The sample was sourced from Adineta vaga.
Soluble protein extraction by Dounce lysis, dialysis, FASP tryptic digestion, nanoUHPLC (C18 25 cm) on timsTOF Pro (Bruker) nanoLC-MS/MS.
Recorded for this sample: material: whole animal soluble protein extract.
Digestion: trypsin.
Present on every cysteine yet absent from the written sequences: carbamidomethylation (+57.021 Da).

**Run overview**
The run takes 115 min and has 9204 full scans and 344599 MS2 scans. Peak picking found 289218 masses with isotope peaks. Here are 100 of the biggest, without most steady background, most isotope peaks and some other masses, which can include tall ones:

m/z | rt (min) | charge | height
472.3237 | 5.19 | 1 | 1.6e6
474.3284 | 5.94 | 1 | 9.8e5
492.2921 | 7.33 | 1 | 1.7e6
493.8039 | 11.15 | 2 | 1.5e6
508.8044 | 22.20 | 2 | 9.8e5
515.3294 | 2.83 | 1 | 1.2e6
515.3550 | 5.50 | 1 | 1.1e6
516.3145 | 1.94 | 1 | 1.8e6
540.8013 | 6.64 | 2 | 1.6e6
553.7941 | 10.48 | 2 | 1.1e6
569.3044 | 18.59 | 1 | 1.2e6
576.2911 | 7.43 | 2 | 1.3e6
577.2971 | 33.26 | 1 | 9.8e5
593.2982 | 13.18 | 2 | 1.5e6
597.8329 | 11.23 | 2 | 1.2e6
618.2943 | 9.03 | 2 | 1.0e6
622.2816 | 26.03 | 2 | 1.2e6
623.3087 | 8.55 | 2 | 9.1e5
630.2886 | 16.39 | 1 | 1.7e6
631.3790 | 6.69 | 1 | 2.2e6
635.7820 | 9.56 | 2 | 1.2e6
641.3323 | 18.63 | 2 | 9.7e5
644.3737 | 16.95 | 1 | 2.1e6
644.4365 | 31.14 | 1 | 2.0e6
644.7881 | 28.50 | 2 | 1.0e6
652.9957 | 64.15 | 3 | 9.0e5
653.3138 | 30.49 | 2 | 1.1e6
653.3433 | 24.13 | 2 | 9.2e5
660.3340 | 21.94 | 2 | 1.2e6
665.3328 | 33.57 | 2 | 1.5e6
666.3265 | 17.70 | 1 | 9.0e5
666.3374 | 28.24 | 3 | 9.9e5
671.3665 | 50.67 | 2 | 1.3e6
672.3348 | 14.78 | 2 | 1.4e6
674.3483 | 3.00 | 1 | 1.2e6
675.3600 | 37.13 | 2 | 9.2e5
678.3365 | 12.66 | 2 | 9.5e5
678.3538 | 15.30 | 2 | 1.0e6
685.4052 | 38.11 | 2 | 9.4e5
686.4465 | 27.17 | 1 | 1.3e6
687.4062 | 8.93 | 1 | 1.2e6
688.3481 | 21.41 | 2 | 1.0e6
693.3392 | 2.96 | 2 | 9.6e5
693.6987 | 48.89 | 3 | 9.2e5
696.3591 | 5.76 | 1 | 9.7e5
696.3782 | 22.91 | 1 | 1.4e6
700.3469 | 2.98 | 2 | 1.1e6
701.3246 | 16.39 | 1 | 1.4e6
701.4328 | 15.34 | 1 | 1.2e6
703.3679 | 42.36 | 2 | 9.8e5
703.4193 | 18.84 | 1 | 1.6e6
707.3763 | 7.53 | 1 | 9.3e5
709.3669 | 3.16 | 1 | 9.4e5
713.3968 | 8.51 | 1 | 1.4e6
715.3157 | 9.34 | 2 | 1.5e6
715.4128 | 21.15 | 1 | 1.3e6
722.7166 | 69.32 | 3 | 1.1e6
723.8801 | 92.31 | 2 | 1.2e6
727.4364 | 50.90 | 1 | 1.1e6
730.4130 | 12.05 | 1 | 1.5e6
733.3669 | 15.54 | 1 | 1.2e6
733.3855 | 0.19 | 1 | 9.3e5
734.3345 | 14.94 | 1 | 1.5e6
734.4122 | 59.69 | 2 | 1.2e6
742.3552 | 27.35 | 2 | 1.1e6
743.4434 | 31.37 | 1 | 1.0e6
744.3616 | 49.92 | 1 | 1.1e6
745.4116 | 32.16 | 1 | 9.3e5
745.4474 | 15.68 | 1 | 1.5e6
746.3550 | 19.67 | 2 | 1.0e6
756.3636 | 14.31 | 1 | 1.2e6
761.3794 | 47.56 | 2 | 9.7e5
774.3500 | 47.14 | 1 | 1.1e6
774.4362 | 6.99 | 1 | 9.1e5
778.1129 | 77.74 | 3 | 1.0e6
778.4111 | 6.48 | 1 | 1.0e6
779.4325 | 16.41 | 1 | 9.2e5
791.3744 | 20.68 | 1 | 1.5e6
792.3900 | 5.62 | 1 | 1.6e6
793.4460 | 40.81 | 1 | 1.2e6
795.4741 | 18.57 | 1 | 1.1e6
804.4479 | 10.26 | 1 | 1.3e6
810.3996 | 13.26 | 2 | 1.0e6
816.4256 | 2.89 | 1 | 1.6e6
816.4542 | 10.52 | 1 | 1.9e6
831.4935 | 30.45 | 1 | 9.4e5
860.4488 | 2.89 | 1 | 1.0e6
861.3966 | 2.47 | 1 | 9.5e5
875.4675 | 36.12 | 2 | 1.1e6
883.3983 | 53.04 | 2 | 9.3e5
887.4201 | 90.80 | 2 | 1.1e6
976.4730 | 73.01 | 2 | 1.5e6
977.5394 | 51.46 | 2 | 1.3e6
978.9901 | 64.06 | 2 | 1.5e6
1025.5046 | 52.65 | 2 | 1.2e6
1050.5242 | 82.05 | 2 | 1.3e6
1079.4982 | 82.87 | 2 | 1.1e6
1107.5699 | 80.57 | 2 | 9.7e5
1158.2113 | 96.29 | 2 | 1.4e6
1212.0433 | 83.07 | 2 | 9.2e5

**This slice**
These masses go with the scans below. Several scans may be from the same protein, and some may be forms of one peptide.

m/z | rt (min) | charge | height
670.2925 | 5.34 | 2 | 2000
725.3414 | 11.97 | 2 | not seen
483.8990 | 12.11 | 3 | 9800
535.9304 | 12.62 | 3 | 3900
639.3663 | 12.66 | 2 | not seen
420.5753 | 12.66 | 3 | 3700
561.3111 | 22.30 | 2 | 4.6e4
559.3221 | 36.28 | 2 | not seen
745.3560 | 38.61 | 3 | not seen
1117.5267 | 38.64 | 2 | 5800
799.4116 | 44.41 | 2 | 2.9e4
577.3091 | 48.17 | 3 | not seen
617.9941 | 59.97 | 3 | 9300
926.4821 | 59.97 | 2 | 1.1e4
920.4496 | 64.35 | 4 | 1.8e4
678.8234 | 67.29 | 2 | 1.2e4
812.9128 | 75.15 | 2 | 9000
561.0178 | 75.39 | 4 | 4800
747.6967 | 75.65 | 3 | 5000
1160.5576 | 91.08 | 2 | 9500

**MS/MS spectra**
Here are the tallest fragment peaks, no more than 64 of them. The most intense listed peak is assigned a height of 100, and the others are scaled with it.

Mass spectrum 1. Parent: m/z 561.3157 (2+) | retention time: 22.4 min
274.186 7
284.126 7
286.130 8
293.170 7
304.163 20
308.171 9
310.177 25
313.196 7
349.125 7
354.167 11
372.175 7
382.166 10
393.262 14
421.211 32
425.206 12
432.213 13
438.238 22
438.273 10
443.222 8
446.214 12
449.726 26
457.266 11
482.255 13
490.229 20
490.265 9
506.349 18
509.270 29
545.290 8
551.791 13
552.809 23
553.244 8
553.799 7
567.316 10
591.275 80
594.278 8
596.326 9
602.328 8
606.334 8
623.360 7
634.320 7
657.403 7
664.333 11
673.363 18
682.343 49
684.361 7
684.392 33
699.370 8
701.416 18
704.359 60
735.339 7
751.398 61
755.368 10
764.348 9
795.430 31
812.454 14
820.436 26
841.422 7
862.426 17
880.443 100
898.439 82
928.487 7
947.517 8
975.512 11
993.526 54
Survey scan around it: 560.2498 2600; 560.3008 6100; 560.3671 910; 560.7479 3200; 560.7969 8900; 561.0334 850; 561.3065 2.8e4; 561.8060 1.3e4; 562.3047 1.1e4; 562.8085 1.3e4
Ions assigned: 310.177 y2 +YK, 438.238 y3 +Q, 509.270 y4 +A, 751.398 y6 +EL, 880.443 y7 +E, 993.526 y8 +L, 684.392 b6, 812.454 b7 +Q, 975.512 b8 +Y, 421.211 y3-17, 862.426 y7-18, 432.213 y7-17^2, 482.255 b4-18, 596.326 b5-17, 795.430 b7-17, 947.517 a8, 552.809 prec-17^2, 354.167 internal-LEE-18, 372.175 internal-LEE
Call: KLEELAQYK
Estimated probability: 99%
Protein: a variant or close relative of DnaJ homolog subfamily C member 21 (XAT740_LOCUS12420, A0A814FMH1, Adineta ricciae)

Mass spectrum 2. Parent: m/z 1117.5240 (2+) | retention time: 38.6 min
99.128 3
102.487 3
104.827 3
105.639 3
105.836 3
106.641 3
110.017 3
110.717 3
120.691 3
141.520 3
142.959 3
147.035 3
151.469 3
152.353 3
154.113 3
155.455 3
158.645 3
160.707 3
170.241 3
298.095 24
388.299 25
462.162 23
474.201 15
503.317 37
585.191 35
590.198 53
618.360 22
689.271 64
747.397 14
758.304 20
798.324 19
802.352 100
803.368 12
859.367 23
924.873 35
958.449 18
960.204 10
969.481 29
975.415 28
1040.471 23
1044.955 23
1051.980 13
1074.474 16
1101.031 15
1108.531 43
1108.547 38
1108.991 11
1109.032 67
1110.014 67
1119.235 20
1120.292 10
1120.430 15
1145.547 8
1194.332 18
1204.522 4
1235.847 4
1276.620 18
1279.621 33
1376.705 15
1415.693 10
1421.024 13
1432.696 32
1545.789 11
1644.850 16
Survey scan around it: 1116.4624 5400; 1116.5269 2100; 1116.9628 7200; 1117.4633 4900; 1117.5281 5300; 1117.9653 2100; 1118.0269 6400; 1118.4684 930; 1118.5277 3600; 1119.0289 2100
Ions assigned: 388.299 y3 +LKK, 503.317 y4 +D, 747.397 y6 +ED, 1276.620 y11, 1432.696 y13 +GV, 1545.789 y14 +L, 1644.850 y15 +V, 298.095 b2 +CH, 590.198 b4 +YE, 689.271 b5 +V, 802.352 b6 +L, 859.367 b7 +G, 958.449 b8 +V, 1415.693 y13-17, 1108.531 prec-18^2, 1108.991 prec-17^2, 1109.032 prec-18^2 13C
Call: CHYEVLGVDQNATEDDLKK
Estimated probability: 99%
Protein: DnaJ homolog subfamily C member 21 (XAT740_LOCUS12420, A0A814FMH1, Adineta ricciae)

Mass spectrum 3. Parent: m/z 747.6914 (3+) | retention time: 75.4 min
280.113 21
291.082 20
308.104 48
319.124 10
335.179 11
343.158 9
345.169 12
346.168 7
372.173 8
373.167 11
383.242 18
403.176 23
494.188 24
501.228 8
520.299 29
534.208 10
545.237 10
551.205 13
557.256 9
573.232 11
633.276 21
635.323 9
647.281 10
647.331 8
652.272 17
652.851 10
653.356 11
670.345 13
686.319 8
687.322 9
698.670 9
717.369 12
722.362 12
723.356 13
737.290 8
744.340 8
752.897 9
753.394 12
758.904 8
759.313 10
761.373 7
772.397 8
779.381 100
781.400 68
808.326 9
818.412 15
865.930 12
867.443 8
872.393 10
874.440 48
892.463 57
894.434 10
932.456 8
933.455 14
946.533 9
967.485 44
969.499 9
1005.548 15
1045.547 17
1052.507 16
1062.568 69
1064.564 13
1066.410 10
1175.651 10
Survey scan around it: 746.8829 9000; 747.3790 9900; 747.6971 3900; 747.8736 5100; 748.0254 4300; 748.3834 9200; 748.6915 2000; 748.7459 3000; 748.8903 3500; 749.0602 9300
Ions assigned: 383.242 y3 +HVK, 520.299 y4 +H, 635.323 y5 +D, 722.362 y6 +S, 779.381 y7 +G, 892.463 y8 +L, 1005.548 y9 +L, 1062.568 y10 +G, 1175.651 y11 +I, 652.851 y12^2 +E, 717.369 y13^2 +E, 752.897 y14^2 +A, 781.400 y15^2 +G, 874.440 y16^2 +W, 967.485 y17^2 +W, 698.670 y18^3 +C, 308.104 b2 +FC, 494.188 b3 +W, 737.290 b5 +WG, 808.326 b6 +A, 1066.410 b8 +EE, 761.373 y7-18, 1045.547 y10-17, 772.397 y15-18^2, 865.930 y16-17^2, 280.113 a2, 345.169 internal-WW-28, 372.173 internal-EEI, 373.167 internal-WW, 501.228 internal-WWGA, 653.356 y12^2 13C, 753.394 y14^2 13C
Call: FCWWGAEEIGLLGSDHHVK
Estimated probability: 99%
Protein: Peptide hydrolase (XAT740_LOCUS18755, A0A814PPK2, Adineta ricciae)

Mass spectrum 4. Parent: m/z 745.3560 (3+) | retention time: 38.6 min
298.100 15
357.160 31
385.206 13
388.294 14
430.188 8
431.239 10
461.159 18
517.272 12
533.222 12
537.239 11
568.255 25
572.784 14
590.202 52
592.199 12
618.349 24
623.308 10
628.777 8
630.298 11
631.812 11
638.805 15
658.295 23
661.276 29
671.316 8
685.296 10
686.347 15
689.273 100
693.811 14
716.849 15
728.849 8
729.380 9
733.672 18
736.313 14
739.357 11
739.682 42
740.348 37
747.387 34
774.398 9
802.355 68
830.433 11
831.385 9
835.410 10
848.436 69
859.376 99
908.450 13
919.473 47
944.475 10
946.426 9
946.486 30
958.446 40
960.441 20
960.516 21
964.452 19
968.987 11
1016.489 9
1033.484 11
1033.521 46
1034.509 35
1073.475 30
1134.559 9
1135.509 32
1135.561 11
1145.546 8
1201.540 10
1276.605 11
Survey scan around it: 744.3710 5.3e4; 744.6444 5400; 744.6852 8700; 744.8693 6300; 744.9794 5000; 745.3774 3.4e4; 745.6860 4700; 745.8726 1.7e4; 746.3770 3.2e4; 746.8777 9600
The same neutral mass as scan 2, at another charge and at about the same time. The peaks in common include scan 2's b4, b5, b6, b7, b8, y3, y6 and y11.
Ions assigned: 388.294 y3 +LKK, 618.349 y5 +DD, 747.387 y6 +E, 848.436 y7 +T, 919.473 y8 +A, 1033.521 y9 +N, 517.272 y9^2, 1276.605 y11 +DQ, 638.805 y11^2, 716.849 y13^2 +GV, 968.987 y17^2, 298.100 b2 +CH, 461.159 b3 +Y, 590.202 b4 +E, 689.273 b5 +V, 802.355 b6 +L, 859.376 b7 +G, 430.188 b7^2, 958.446 b8 +V, 1073.475 b9 +D, 537.239 b9^2, 1201.540 b10 +Q, 658.295 b11^2 +N, 693.811 b12^2 +A, 729.380 y6-18, 830.433 y7-18, 1016.489 y9-17, 572.784 y10-17^2, 630.298 y11-17^2, 685.296 b12-17^2, 661.276 a5, 831.385 a7, 739.357 prec-18^3, 739.682 prec-17^3, 385.206 internal-LGVD
Call: CHYEVLGVDQNATEDDLKK
Estimated probability: 99%
Protein: DnaJ homolog subfamily C member 21 (XAT740_LOCUS12420, A0A814FMH1, Adineta ricciae)
Apparently also in the isolation window: VEQGLEEQFQAGR (2+), giving 431.239 y4, 835.410 y7, 964.452 y8, 1134.559 y10

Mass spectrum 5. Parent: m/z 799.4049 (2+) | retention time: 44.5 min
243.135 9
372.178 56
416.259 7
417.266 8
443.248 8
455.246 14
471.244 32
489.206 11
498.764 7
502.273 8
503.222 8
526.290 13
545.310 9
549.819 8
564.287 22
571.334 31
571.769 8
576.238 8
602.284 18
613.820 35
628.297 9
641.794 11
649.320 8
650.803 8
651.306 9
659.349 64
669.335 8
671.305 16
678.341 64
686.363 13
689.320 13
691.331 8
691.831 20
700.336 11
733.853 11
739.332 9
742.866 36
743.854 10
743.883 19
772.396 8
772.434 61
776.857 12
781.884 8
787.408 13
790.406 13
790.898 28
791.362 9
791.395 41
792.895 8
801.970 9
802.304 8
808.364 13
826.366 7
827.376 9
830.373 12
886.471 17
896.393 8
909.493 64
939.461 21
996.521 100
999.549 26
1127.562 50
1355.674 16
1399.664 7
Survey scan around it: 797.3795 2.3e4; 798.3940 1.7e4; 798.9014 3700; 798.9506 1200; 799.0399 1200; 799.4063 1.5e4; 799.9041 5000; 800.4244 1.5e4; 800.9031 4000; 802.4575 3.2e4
Ions assigned: no ion series assigned
Call: no peptide assigned

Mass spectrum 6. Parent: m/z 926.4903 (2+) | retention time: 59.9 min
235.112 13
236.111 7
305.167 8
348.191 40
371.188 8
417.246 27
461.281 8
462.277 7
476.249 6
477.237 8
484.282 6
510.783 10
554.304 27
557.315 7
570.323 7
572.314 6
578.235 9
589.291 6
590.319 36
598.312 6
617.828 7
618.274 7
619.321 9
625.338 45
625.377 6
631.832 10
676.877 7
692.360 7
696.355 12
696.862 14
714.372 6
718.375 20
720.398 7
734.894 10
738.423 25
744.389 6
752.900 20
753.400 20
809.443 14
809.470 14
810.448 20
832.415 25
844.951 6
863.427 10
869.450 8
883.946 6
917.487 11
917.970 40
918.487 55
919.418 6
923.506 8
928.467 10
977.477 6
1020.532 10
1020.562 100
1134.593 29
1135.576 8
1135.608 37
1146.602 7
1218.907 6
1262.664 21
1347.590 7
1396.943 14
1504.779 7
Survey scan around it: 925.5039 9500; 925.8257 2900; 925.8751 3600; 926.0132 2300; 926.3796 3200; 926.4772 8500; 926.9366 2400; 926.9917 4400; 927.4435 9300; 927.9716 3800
Ions assigned: 417.246 y3 +LER, 554.304 y4 +H, 625.338 y5 +A, 738.423 y6 +L, 809.470 y7 +A, 923.506 y8 +N, 1020.562 y9 +P, 510.783 y9^2, 1134.593 y10 +N, 1262.664 y11 +Q, 631.832 y11^2, 696.355 y12^2 +E, 1504.779 y13 +L, 752.900 y13^2, 809.443 y14^2 +I, 235.112 b2 +SF, 348.191 b3 +I, 461.281 b4 +L, 590.319 b5 +E, 718.375 b6 +Q, 832.415 b7 +N, 744.389 y13-17^2, 572.314 b5-18, 917.487 prec-18^2, 917.970 prec-17^2, 696.862 y12^2 13C, 753.400 y13^2 13C
Call: SFILEQNPNALAHLER
Estimated probability: 99%
Protein: Uncharacterized protein (XAT740_LOCUS48737, A0A816BME9, Adineta ricciae)

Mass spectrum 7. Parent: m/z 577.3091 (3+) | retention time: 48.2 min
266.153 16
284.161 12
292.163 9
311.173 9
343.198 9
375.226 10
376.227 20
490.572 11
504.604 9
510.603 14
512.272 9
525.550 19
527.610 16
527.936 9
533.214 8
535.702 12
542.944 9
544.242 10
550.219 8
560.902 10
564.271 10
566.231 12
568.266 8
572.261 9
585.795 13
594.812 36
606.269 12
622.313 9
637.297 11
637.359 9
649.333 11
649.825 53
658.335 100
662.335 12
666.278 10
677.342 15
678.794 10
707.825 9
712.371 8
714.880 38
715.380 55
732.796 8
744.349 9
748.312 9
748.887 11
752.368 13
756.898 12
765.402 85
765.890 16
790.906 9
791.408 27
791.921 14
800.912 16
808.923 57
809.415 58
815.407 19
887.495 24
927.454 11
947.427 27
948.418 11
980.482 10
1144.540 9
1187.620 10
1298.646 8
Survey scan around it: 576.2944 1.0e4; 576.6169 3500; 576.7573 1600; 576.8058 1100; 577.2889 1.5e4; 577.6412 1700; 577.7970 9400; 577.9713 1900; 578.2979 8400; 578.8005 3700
Ions assigned: 375.226 y3 +LDK, 637.359 y5 +YV, 887.495 y7 +HI, 1187.620 y10 +NAD, 658.335 y11^2 +Q, 714.880 y12^2 +I, 765.402 y13^2 +T, 510.603 y13^3, 808.923 y14^2 +S, 980.482 b9, 585.795 y10-17^2, 1298.646 y11-17, 649.333 y11-18^2, 649.825 y11-17^2, 756.898 y13-17^2, 284.161 b3-18, 343.198 internal-TIQ, 376.227 internal-IYV, 715.380 y12^2 13C
Call: LSTIQNADHIYVLDK
Estimated probability: 99%
Protein: Uncharacterized protein (EDS130_LOCUS37262, A0A815MMF4, Adineta ricciae)

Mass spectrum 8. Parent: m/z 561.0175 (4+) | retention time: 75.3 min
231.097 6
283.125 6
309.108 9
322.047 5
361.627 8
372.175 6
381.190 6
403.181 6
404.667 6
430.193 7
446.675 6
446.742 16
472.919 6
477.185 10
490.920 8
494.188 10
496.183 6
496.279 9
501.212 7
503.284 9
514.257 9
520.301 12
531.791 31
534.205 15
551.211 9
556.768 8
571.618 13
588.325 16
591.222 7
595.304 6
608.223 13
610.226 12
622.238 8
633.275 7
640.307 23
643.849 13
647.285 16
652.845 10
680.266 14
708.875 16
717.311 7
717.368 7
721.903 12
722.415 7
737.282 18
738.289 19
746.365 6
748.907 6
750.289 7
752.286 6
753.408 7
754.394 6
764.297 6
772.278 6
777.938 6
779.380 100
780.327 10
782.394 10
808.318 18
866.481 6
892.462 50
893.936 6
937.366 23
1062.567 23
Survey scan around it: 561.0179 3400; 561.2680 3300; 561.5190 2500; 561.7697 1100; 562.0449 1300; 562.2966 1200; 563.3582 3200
Same neutral mass as scan 3, at another charge and at about the same time. Recurring here: scan 3's b5, b6, y4, y7, y8, y10, y12^2 and y13^2.
Ions assigned: 520.301 y4, 779.380 y7 +GSD, 892.462 y8 +L, 446.742 y8^2, 503.284 y9^2 +L, 1062.567 y10 +G, 531.791 y10^2, 588.325 y11^2 +I, 652.845 y12^2 +E, 717.368 y13^2 +E, 494.188 b3 +FCW, 680.266 b4 +W, 737.282 b5 +G, 808.318 b6 +A, 937.366 b7 +E, 381.190 y7-18^2, 643.849 y12-18^2, 780.327 a6, 556.768 prec-17^4, 372.175 internal-EEI, 477.185 internal-SDHH
Call: FCWWGAEEIGLLGSDHHVK
Estimated probability: 99%
Protein: Peptide hydrolase (XAT740_LOCUS18755, A0A814PPK2, Adineta ricciae)

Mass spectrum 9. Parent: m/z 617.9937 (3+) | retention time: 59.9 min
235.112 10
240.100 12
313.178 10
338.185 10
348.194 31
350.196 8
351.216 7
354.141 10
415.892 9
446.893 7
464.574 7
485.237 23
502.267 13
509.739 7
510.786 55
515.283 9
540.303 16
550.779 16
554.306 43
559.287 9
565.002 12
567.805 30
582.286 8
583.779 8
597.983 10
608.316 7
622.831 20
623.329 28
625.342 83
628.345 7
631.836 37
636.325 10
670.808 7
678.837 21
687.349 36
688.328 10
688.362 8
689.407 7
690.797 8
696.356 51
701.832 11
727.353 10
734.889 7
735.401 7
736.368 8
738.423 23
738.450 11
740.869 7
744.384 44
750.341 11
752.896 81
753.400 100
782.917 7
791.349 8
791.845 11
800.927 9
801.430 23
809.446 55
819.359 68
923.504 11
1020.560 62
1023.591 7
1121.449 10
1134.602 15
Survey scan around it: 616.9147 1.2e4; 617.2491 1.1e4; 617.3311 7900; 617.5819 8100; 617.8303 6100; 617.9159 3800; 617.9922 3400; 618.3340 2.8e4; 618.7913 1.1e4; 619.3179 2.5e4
Same neutral mass as scan 6, in a different charge state and at about the same time. The peaks in common include scan 6's y8, y9, y9^2, y10, y11^2, y12^2, y13^2 and y14^2.
Ions assigned: 554.306 y4, 625.342 y5 +A, 313.178 y5^2, 738.423 y6 +L, 923.504 y8 +NA, 1020.560 y9 +P, 510.786 y9^2, 1134.602 y10 +N, 567.805 y10^2, 631.836 y11^2 +Q, 696.356 y12^2 +E, 752.896 y13^2 +L, 809.446 y14^2 +I, 235.112 b2 +SF, 348.194 b3 +I, 608.316 y5-17, 502.267 y9-17^2, 559.287 y10-17^2, 622.831 y11-18^2, 623.329 y11-17^2, 687.349 y12-18^2, 744.384 y13-17^2, 800.927 y14-17^2, 485.237 internal-LEQN, 753.400 y13^2 13C
Call: SFILEQNPNALAHLER
Estimated probability: 99%
Protein: Uncharacterized protein (XAT740_LOCUS48737, A0A816BME9, Adineta ricciae)

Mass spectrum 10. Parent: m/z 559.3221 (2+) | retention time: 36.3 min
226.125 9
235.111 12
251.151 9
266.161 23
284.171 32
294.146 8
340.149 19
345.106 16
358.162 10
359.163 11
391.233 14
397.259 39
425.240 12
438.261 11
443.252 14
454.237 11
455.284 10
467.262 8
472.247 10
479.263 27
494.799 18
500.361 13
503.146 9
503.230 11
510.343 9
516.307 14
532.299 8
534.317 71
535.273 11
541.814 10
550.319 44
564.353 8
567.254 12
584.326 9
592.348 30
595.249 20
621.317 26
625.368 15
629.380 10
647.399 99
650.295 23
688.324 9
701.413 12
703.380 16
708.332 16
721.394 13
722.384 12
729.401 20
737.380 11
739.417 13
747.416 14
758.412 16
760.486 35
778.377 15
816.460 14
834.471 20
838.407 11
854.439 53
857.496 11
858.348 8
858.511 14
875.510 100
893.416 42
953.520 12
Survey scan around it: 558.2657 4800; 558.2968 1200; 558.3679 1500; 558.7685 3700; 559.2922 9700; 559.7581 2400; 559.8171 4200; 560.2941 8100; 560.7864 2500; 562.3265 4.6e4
Ions assigned: 284.171 y2 +HK, 397.259 y3 +L, 534.317 y4 +H, 647.399 y5 +I, 760.486 y6 +I, 875.510 y7 +D, 438.261 y7^2, 494.799 y8^2 +L, 358.162 b3 +ELD, 584.326 b5 +II, 721.394 b6 +H, 834.471 b7 +L, 266.161 y2-18, 516.307 y4-18, 857.496 y7-18, 340.149 b3-18, 703.380 b6-18, 816.460 b7-18, 953.520 b8-18, 550.319 prec-18^2, 251.151 internal-IH, 455.284 internal-LDII, 479.263 internal-DIIH
Call: ELDIIHLHK
Estimated probability: 99%
Protein: CAP-Gly domain-containing protein (EDS130_LOCUS2948, A0A813Q9A4, Adineta ricciae)

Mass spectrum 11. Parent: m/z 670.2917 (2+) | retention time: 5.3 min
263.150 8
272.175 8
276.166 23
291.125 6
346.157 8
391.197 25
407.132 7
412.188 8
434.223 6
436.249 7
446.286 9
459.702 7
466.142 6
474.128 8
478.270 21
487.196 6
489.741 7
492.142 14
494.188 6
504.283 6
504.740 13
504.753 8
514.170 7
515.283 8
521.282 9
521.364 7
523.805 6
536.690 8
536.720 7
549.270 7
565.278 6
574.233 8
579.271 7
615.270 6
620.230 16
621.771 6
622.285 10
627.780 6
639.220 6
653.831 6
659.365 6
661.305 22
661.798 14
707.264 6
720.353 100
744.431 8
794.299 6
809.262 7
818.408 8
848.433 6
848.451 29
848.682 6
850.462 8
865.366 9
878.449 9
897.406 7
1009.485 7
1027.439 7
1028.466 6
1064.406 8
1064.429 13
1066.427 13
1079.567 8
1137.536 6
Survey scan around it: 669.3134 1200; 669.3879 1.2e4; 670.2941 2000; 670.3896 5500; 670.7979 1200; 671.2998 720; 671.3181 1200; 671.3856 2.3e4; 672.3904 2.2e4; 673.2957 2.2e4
Ions assigned: no ion series assigned
Call: not identified

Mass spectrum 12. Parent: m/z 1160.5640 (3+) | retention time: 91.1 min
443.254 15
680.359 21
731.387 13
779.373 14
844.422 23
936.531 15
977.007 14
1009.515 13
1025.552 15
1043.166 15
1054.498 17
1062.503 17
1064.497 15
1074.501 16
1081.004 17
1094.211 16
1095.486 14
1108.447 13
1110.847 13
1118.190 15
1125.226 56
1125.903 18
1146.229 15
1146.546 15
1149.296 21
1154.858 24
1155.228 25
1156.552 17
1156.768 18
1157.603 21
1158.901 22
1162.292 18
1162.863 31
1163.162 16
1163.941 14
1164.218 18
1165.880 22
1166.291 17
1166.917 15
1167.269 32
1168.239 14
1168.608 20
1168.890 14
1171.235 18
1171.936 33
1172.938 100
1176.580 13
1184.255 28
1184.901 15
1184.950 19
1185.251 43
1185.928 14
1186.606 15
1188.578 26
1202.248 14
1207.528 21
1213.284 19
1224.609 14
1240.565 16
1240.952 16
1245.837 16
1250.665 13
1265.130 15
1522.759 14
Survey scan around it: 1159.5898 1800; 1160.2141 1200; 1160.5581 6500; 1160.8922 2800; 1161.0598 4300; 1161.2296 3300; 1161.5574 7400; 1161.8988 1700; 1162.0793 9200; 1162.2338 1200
Ions assigned: no ion series assigned
Call: unidentified

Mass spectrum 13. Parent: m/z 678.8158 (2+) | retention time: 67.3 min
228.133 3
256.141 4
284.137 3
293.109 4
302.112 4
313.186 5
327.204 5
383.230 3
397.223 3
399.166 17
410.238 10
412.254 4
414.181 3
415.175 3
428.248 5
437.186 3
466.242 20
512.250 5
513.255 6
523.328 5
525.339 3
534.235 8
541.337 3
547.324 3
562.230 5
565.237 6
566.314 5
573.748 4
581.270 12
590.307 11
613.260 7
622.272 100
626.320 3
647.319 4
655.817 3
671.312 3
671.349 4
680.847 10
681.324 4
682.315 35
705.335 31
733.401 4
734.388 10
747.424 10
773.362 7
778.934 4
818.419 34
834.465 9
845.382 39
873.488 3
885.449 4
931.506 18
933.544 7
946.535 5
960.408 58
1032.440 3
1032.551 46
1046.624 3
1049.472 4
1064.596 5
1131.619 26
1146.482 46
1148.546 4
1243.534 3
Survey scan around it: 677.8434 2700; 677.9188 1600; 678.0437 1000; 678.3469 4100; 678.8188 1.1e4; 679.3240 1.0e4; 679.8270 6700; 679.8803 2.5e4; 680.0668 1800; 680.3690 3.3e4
Ions assigned: 466.242 y4, 581.270 y5 +D, 682.315 y6 +T, 845.382 y7 +Y, 960.408 y8 +D, 1146.482 y9 +W, 573.748 y9^2, 1243.534 y10 +P, 622.272 y10^2, 397.223 b3 +LPW, 512.250 b4 +D, 414.181 y7-18^2, 565.237 y9-17^2, 613.260 y10-18^2, 302.112 internal-WD, 399.166 internal-PWD, 562.230 internal-PWDY
Call: LPWDYTDFSGR
Estimated probability: 99%
Protein: Peptide hydrolase (XAT740_LOCUS18755, A0A814PPK2, Adineta ricciae)

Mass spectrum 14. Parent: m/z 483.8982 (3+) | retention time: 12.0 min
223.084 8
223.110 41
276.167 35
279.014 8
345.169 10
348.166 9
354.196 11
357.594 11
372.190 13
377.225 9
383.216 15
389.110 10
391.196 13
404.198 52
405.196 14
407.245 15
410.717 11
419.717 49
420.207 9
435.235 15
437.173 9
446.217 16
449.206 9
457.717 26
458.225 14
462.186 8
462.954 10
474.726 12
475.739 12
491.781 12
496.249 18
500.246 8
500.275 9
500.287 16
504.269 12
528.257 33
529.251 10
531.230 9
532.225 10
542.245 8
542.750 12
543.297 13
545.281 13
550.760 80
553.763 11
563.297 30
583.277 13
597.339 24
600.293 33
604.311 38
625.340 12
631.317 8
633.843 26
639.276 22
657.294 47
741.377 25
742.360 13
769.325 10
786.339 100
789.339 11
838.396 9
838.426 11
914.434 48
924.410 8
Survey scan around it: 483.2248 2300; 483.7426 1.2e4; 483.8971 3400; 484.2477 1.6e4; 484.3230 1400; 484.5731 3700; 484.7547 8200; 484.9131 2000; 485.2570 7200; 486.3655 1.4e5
Ions assigned: 276.167 y2 +TR, 391.196 y3 +D, 528.257 y4 +H, 657.294 y5 +E, 786.339 y6 +E, 914.434 y7 +K, 457.717 y7^2, 550.760 y8^2 +W, 600.293 y9^2 +V, 639.276 y5-18, 769.325 y6-17, 449.206 y7-17^2, 542.245 y8-17^2, 223.110 a2, 543.297 internal-VWKE
Call: SYVWKEEHDTR
Estimated probability: 99%
Protein: DnaJ homolog subfamily C member 21 (XAT740_LOCUS12420, A0A814FMH1, Adineta ricciae)

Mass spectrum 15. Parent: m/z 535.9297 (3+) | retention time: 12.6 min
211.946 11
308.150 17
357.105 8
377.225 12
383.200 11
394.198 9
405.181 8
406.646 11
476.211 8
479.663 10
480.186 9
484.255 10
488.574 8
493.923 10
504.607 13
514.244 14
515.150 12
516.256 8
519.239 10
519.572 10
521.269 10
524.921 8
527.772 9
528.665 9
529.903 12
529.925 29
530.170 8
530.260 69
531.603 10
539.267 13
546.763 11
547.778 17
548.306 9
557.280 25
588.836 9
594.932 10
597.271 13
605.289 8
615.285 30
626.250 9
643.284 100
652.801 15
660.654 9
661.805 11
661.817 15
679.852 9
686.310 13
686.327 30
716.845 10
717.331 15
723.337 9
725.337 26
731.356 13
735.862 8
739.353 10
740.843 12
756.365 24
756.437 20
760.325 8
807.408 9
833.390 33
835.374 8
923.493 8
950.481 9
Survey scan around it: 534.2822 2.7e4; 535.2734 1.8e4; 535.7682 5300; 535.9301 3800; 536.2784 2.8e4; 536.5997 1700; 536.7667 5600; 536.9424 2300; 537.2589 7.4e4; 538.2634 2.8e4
Ions assigned: 739.353 y11^2, 514.244 b4, 643.284 b5 +E, 756.365 b6 +L, 557.280 y4-17, 686.327 y5-17, 833.390 y6-17, 652.801 y10-17^2, 626.250 b5-17, 615.285 a5, 529.925 prec-18^3, 530.260 prec-17^3
Call: QRNDELFEENRR
Estimated probability: 90%
Protein: CAP-Gly domain-containing protein (EDS130_LOCUS2948, A0A813Q9A4, Adineta ricciae)

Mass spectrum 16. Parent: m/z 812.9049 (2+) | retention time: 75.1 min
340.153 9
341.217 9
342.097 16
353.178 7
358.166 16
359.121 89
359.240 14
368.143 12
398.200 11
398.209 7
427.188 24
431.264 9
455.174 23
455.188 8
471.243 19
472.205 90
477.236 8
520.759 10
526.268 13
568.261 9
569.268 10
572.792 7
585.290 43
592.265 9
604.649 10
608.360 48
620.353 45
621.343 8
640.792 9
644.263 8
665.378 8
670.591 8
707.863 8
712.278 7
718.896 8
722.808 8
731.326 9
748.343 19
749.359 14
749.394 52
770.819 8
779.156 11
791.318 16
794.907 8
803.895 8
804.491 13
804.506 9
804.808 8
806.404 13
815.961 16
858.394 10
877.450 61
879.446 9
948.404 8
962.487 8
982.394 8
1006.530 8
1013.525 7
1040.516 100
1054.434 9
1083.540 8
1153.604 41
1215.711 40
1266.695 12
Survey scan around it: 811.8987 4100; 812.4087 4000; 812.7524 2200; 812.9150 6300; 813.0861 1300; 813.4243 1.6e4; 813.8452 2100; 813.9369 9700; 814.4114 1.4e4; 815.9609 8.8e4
Ions assigned: 359.240 y3 +ALR, 620.353 y5 +FN, 749.394 y6 +E, 877.450 y7 +Q, 1040.516 y8 +Y, 520.759 y8^2, 1153.604 y9 +L, 1266.695 y10 +L, 359.121 b3 +NDE, 472.205 b4 +L, 585.290 b5 +L, 748.343 b6 +Y, 342.097 b3-17, 455.174 b4-17, 568.261 b5-17, 731.326 b6-17, 858.394 b7-18, 803.895 prec-18^2, 471.243 internal-DELL
Call: NDELLYQEFNALR
Estimated probability: 99%
Protein: CAP-Gly domain-containing protein (EDS130_LOCUS2948, A0A813Q9A4, Adineta ricciae)

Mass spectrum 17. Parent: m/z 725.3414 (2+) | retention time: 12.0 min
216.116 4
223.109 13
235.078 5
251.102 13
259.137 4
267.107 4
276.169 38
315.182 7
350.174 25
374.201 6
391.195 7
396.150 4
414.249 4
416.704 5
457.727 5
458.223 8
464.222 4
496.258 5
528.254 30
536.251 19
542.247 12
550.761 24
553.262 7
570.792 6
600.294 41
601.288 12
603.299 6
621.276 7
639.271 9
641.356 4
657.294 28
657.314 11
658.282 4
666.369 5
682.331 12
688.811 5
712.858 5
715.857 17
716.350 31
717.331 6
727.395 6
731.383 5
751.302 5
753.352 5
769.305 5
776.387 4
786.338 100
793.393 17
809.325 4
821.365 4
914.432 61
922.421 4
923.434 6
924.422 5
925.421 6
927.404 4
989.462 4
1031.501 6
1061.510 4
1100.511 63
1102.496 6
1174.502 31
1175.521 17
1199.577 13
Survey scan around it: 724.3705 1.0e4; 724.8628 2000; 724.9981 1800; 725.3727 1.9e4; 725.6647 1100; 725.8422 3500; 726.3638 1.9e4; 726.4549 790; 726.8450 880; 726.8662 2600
The same neutral mass as scan 14, in a different charge state and at about the same time. Shared peaks include that scan's y3, y4, y5, y6, y7, y7^2, y8^2 and y9^2.
Ions assigned: 276.169 y2 +TR, 391.195 y3 +D, 528.254 y4 +H, 657.294 y5 +E, 786.338 y6 +E, 914.432 y7 +K, 457.727 y7^2, 1100.511 y8 +W, 550.761 y8^2, 1199.577 y9 +V, 600.294 y9^2, 251.102 b2 +SY, 350.174 b3 +V, 536.251 b4 +W, 793.393 b6 +KE, 922.421 b7 +E, 1174.502 b9 +HD, 259.137 y2-17, 769.305 y6-17, 542.247 y8-17^2, 223.109 a2, 716.350 prec-18^2, 267.107 internal-EH, 315.182 internal-WK, 396.150 internal-EEH, 414.249 internal-VWK
Call: SYVWKEEHDTR
Estimated probability: 99%
Protein: DnaJ homolog subfamily C member 21 (XAT740_LOCUS12420, A0A814FMH1, Adineta ricciae)

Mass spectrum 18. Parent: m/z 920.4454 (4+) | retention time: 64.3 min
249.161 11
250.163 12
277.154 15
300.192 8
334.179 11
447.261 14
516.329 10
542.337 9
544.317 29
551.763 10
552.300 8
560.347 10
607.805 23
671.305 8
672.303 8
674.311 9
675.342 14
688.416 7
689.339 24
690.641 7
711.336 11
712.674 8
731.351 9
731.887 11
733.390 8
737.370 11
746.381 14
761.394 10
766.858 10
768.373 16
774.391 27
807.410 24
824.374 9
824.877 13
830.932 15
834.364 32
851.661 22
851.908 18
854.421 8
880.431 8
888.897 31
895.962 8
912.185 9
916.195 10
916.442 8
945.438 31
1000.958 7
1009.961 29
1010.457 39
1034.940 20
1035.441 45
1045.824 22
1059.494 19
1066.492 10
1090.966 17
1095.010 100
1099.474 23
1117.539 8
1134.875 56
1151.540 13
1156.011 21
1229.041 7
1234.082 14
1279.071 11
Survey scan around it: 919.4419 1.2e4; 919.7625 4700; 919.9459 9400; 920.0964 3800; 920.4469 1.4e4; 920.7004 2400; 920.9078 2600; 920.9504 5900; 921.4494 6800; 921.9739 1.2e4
Ions assigned: 807.410 y7, 1059.494 y9 +HD, 766.858 y13^2, 824.374 y14^2 +D, 888.897 y15^2 +E, 945.438 y16^2 +L, 1009.961 y17^2 +E, 1066.492 y18^2 +L, 711.336 y18^3, 1095.010 y19^2 +G, 1151.540 y20^2 +L, 1045.824 y27^3, 1134.875 y30^3 +GPI, 277.154 b2 +YI, 334.179 b3 +G, 544.317 b5 +PI, 607.805 b11^2, 689.339 b12^2 +Y, 774.391 b14^2 +LG, 830.932 b15^2 +L, 1000.958 y17-18^2, 737.370 b13-17^2, 249.161 a2, 916.195 prec-17^4, 447.261 internal-YLGL, 671.305 internal-PDKSDQ, 824.877 y14^2 13C, 916.442 prec-17^4 13C, 1010.457 y17^2 13C
Call: YIGPIPDKSDQYLGLELEDEESKHDGVYQGQR
Estimated probability: 90%
Protein: CAP-Gly domain-containing protein (EDS130_LOCUS2948, A0A813Q9A4, Adineta ricciae)

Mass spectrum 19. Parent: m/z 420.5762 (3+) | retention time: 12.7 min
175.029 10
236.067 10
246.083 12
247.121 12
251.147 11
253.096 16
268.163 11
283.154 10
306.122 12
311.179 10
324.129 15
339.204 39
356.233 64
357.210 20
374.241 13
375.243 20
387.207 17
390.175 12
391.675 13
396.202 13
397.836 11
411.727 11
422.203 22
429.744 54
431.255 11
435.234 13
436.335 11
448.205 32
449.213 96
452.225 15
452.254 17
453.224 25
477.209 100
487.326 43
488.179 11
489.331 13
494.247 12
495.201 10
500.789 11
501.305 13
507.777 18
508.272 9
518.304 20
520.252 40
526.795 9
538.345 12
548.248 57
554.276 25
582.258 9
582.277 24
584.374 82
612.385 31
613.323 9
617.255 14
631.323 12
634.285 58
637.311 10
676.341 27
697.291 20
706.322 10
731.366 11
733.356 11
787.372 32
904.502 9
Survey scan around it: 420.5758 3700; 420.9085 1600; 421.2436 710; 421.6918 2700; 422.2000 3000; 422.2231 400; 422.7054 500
Ions assigned: 374.241 y3 +QVK, 487.326 y4 +I, 584.374 y5 +P, 518.304 y9^2, 477.209 b4, 548.248 b5 +A, 676.341 b6 +K, 387.207 b7^2 +P, 507.777 b9^2 +IQ, 356.233 y3-18, 357.210 y3-17, 435.234 b8-17^2, 449.213 a4, 520.252 a5, 324.129 internal-DHA, 339.204 internal-PIQ, 452.225 internal-DHAK
Call: [-18.0106]-ELDHAKPIQVK
Estimated probability: 70%
Protein: DnaJ homolog subfamily C member 21 (XAT740_LOCUS12420, A0A814FMH1, Adineta ricciae), if the peptide is right

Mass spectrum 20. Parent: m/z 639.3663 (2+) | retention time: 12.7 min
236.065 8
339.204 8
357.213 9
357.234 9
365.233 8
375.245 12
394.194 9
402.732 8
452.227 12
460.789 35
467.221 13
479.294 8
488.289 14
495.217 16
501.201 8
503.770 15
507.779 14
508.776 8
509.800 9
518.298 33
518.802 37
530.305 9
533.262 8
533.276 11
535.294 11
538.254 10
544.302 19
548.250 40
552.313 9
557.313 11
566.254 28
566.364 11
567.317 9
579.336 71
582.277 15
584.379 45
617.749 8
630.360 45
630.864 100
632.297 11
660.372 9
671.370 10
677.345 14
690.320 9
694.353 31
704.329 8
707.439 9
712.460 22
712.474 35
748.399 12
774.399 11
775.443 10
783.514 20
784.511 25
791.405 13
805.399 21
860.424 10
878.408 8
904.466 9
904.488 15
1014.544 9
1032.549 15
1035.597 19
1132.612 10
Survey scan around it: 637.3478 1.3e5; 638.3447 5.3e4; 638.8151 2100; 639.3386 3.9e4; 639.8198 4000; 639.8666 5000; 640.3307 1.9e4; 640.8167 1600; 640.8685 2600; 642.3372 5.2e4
Ions assigned: 584.379 y5, 712.474 y6 +K, 783.514 y7 +A, 460.789 y8^2 +H, 1035.597 y9 +D, 518.298 y9^2, 495.217 b4, 566.254 b5 +A, 694.353 b6 +K, 791.405 b7 +P, 904.488 b8 +I, 1032.549 b9 +Q, 357.213 y3-17, 548.250 b5-18, 1014.544 b9-18, 507.779 b9-18^2, 557.313 b10-18^2, 630.360 prec-18^2, 339.204 internal-PIQ, 452.227 internal-DHAK, 518.802 y9^2 13C
Call: ELDHAKPIQVK
Estimated probability: 99%
Protein: DnaJ homolog subfamily C member 21 (XAT740_LOCUS12420, A0A814FMH1, Adineta ricciae)

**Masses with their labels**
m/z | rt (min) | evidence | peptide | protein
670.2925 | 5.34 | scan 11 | unlabelled | -
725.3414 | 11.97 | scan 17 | SYVWKEEHDTR | DnaJ homolog subfamily C member 21 (A0A814FMH1)
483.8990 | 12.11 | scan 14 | SYVWKEEHDTR | DnaJ homolog subfamily C member 21 (A0A814FMH1)
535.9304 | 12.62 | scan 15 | QRNDELFEENRR | CAP-Gly domain-containing protein (A0A813Q9A4)
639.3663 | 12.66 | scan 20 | ELDHAKPIQVK | DnaJ homolog subfamily C member 21 (A0A814FMH1)
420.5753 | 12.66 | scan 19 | [-18.0106]-ELDHAKPIQVK (uncertain) | DnaJ homolog subfamily C member 21 (A0A814FMH1), if the peptide is right
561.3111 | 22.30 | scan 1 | KLEELAQYK | a variant or close relative of DnaJ homolog subfamily C member 21 (A0A814FMH1)
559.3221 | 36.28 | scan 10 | ELDIIHLHK | CAP-Gly domain-containing protein (A0A813Q9A4)
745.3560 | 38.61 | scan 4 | CHYEVLGVDQNATEDDLKK | DnaJ homolog subfamily C member 21 (A0A814FMH1)
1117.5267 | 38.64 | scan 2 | CHYEVLGVDQNATEDDLKK | DnaJ homolog subfamily C member 21 (A0A814FMH1)
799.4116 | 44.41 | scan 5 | unlabelled | -
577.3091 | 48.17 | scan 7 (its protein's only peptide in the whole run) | LSTIQNADHIYVLDK | Uncharacterized protein (A0A815MMF4) (rests on one peptide)
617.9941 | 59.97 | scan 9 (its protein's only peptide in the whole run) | SFILEQNPNALAHLER | Uncharacterized protein (A0A816BME9) (rests on one peptide)
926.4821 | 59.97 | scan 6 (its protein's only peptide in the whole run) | SFILEQNPNALAHLER | Uncharacterized protein (A0A816BME9) (rests on one peptide)
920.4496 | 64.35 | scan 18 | YIGPIPDKSDQYLGLELEDEESKHDGVYQGQR | CAP-Gly domain-containing protein (A0A813Q9A4)
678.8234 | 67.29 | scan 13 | LPWDYTDFSGR | Peptide hydrolase (A0A814PPK2)
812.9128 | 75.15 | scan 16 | NDELLYQEFNALR | CAP-Gly domain-containing protein (A0A813Q9A4)
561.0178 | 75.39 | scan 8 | FCWWGAEEIGLLGSDHHVK | Peptide hydrolase (A0A814PPK2)
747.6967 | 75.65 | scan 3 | FCWWGAEEIGLLGSDHHVK | Peptide hydrolase (A0A814PPK2)
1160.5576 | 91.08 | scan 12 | unlabelled | -

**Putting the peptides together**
- Scans 1, 2, 4, 14, 17 and 20: 4 peptides of DnaJ homolog subfamily C member 21 (XAT740_LOCUS12420, A0A814FMH1, Adineta ricciae) or of its close relatives. Scan 19 may belong here too.
- Scans 3, 8 and 13: 2 peptides of Peptide hydrolase (XAT740_LOCUS18755, A0A814PPK2, Adineta ricciae). These scans cover residues 369-387 and 454-464 of its 562 residues.
- Scans 10, 15, 16 and 18: 4 peptides of CAP-Gly domain-containing protein (EDS130_LOCUS2948, A0A813Q9A4, Adineta ricciae). These scans cover residues 188-196, 331-343, 351-362 and 666-697 of its 721 residues.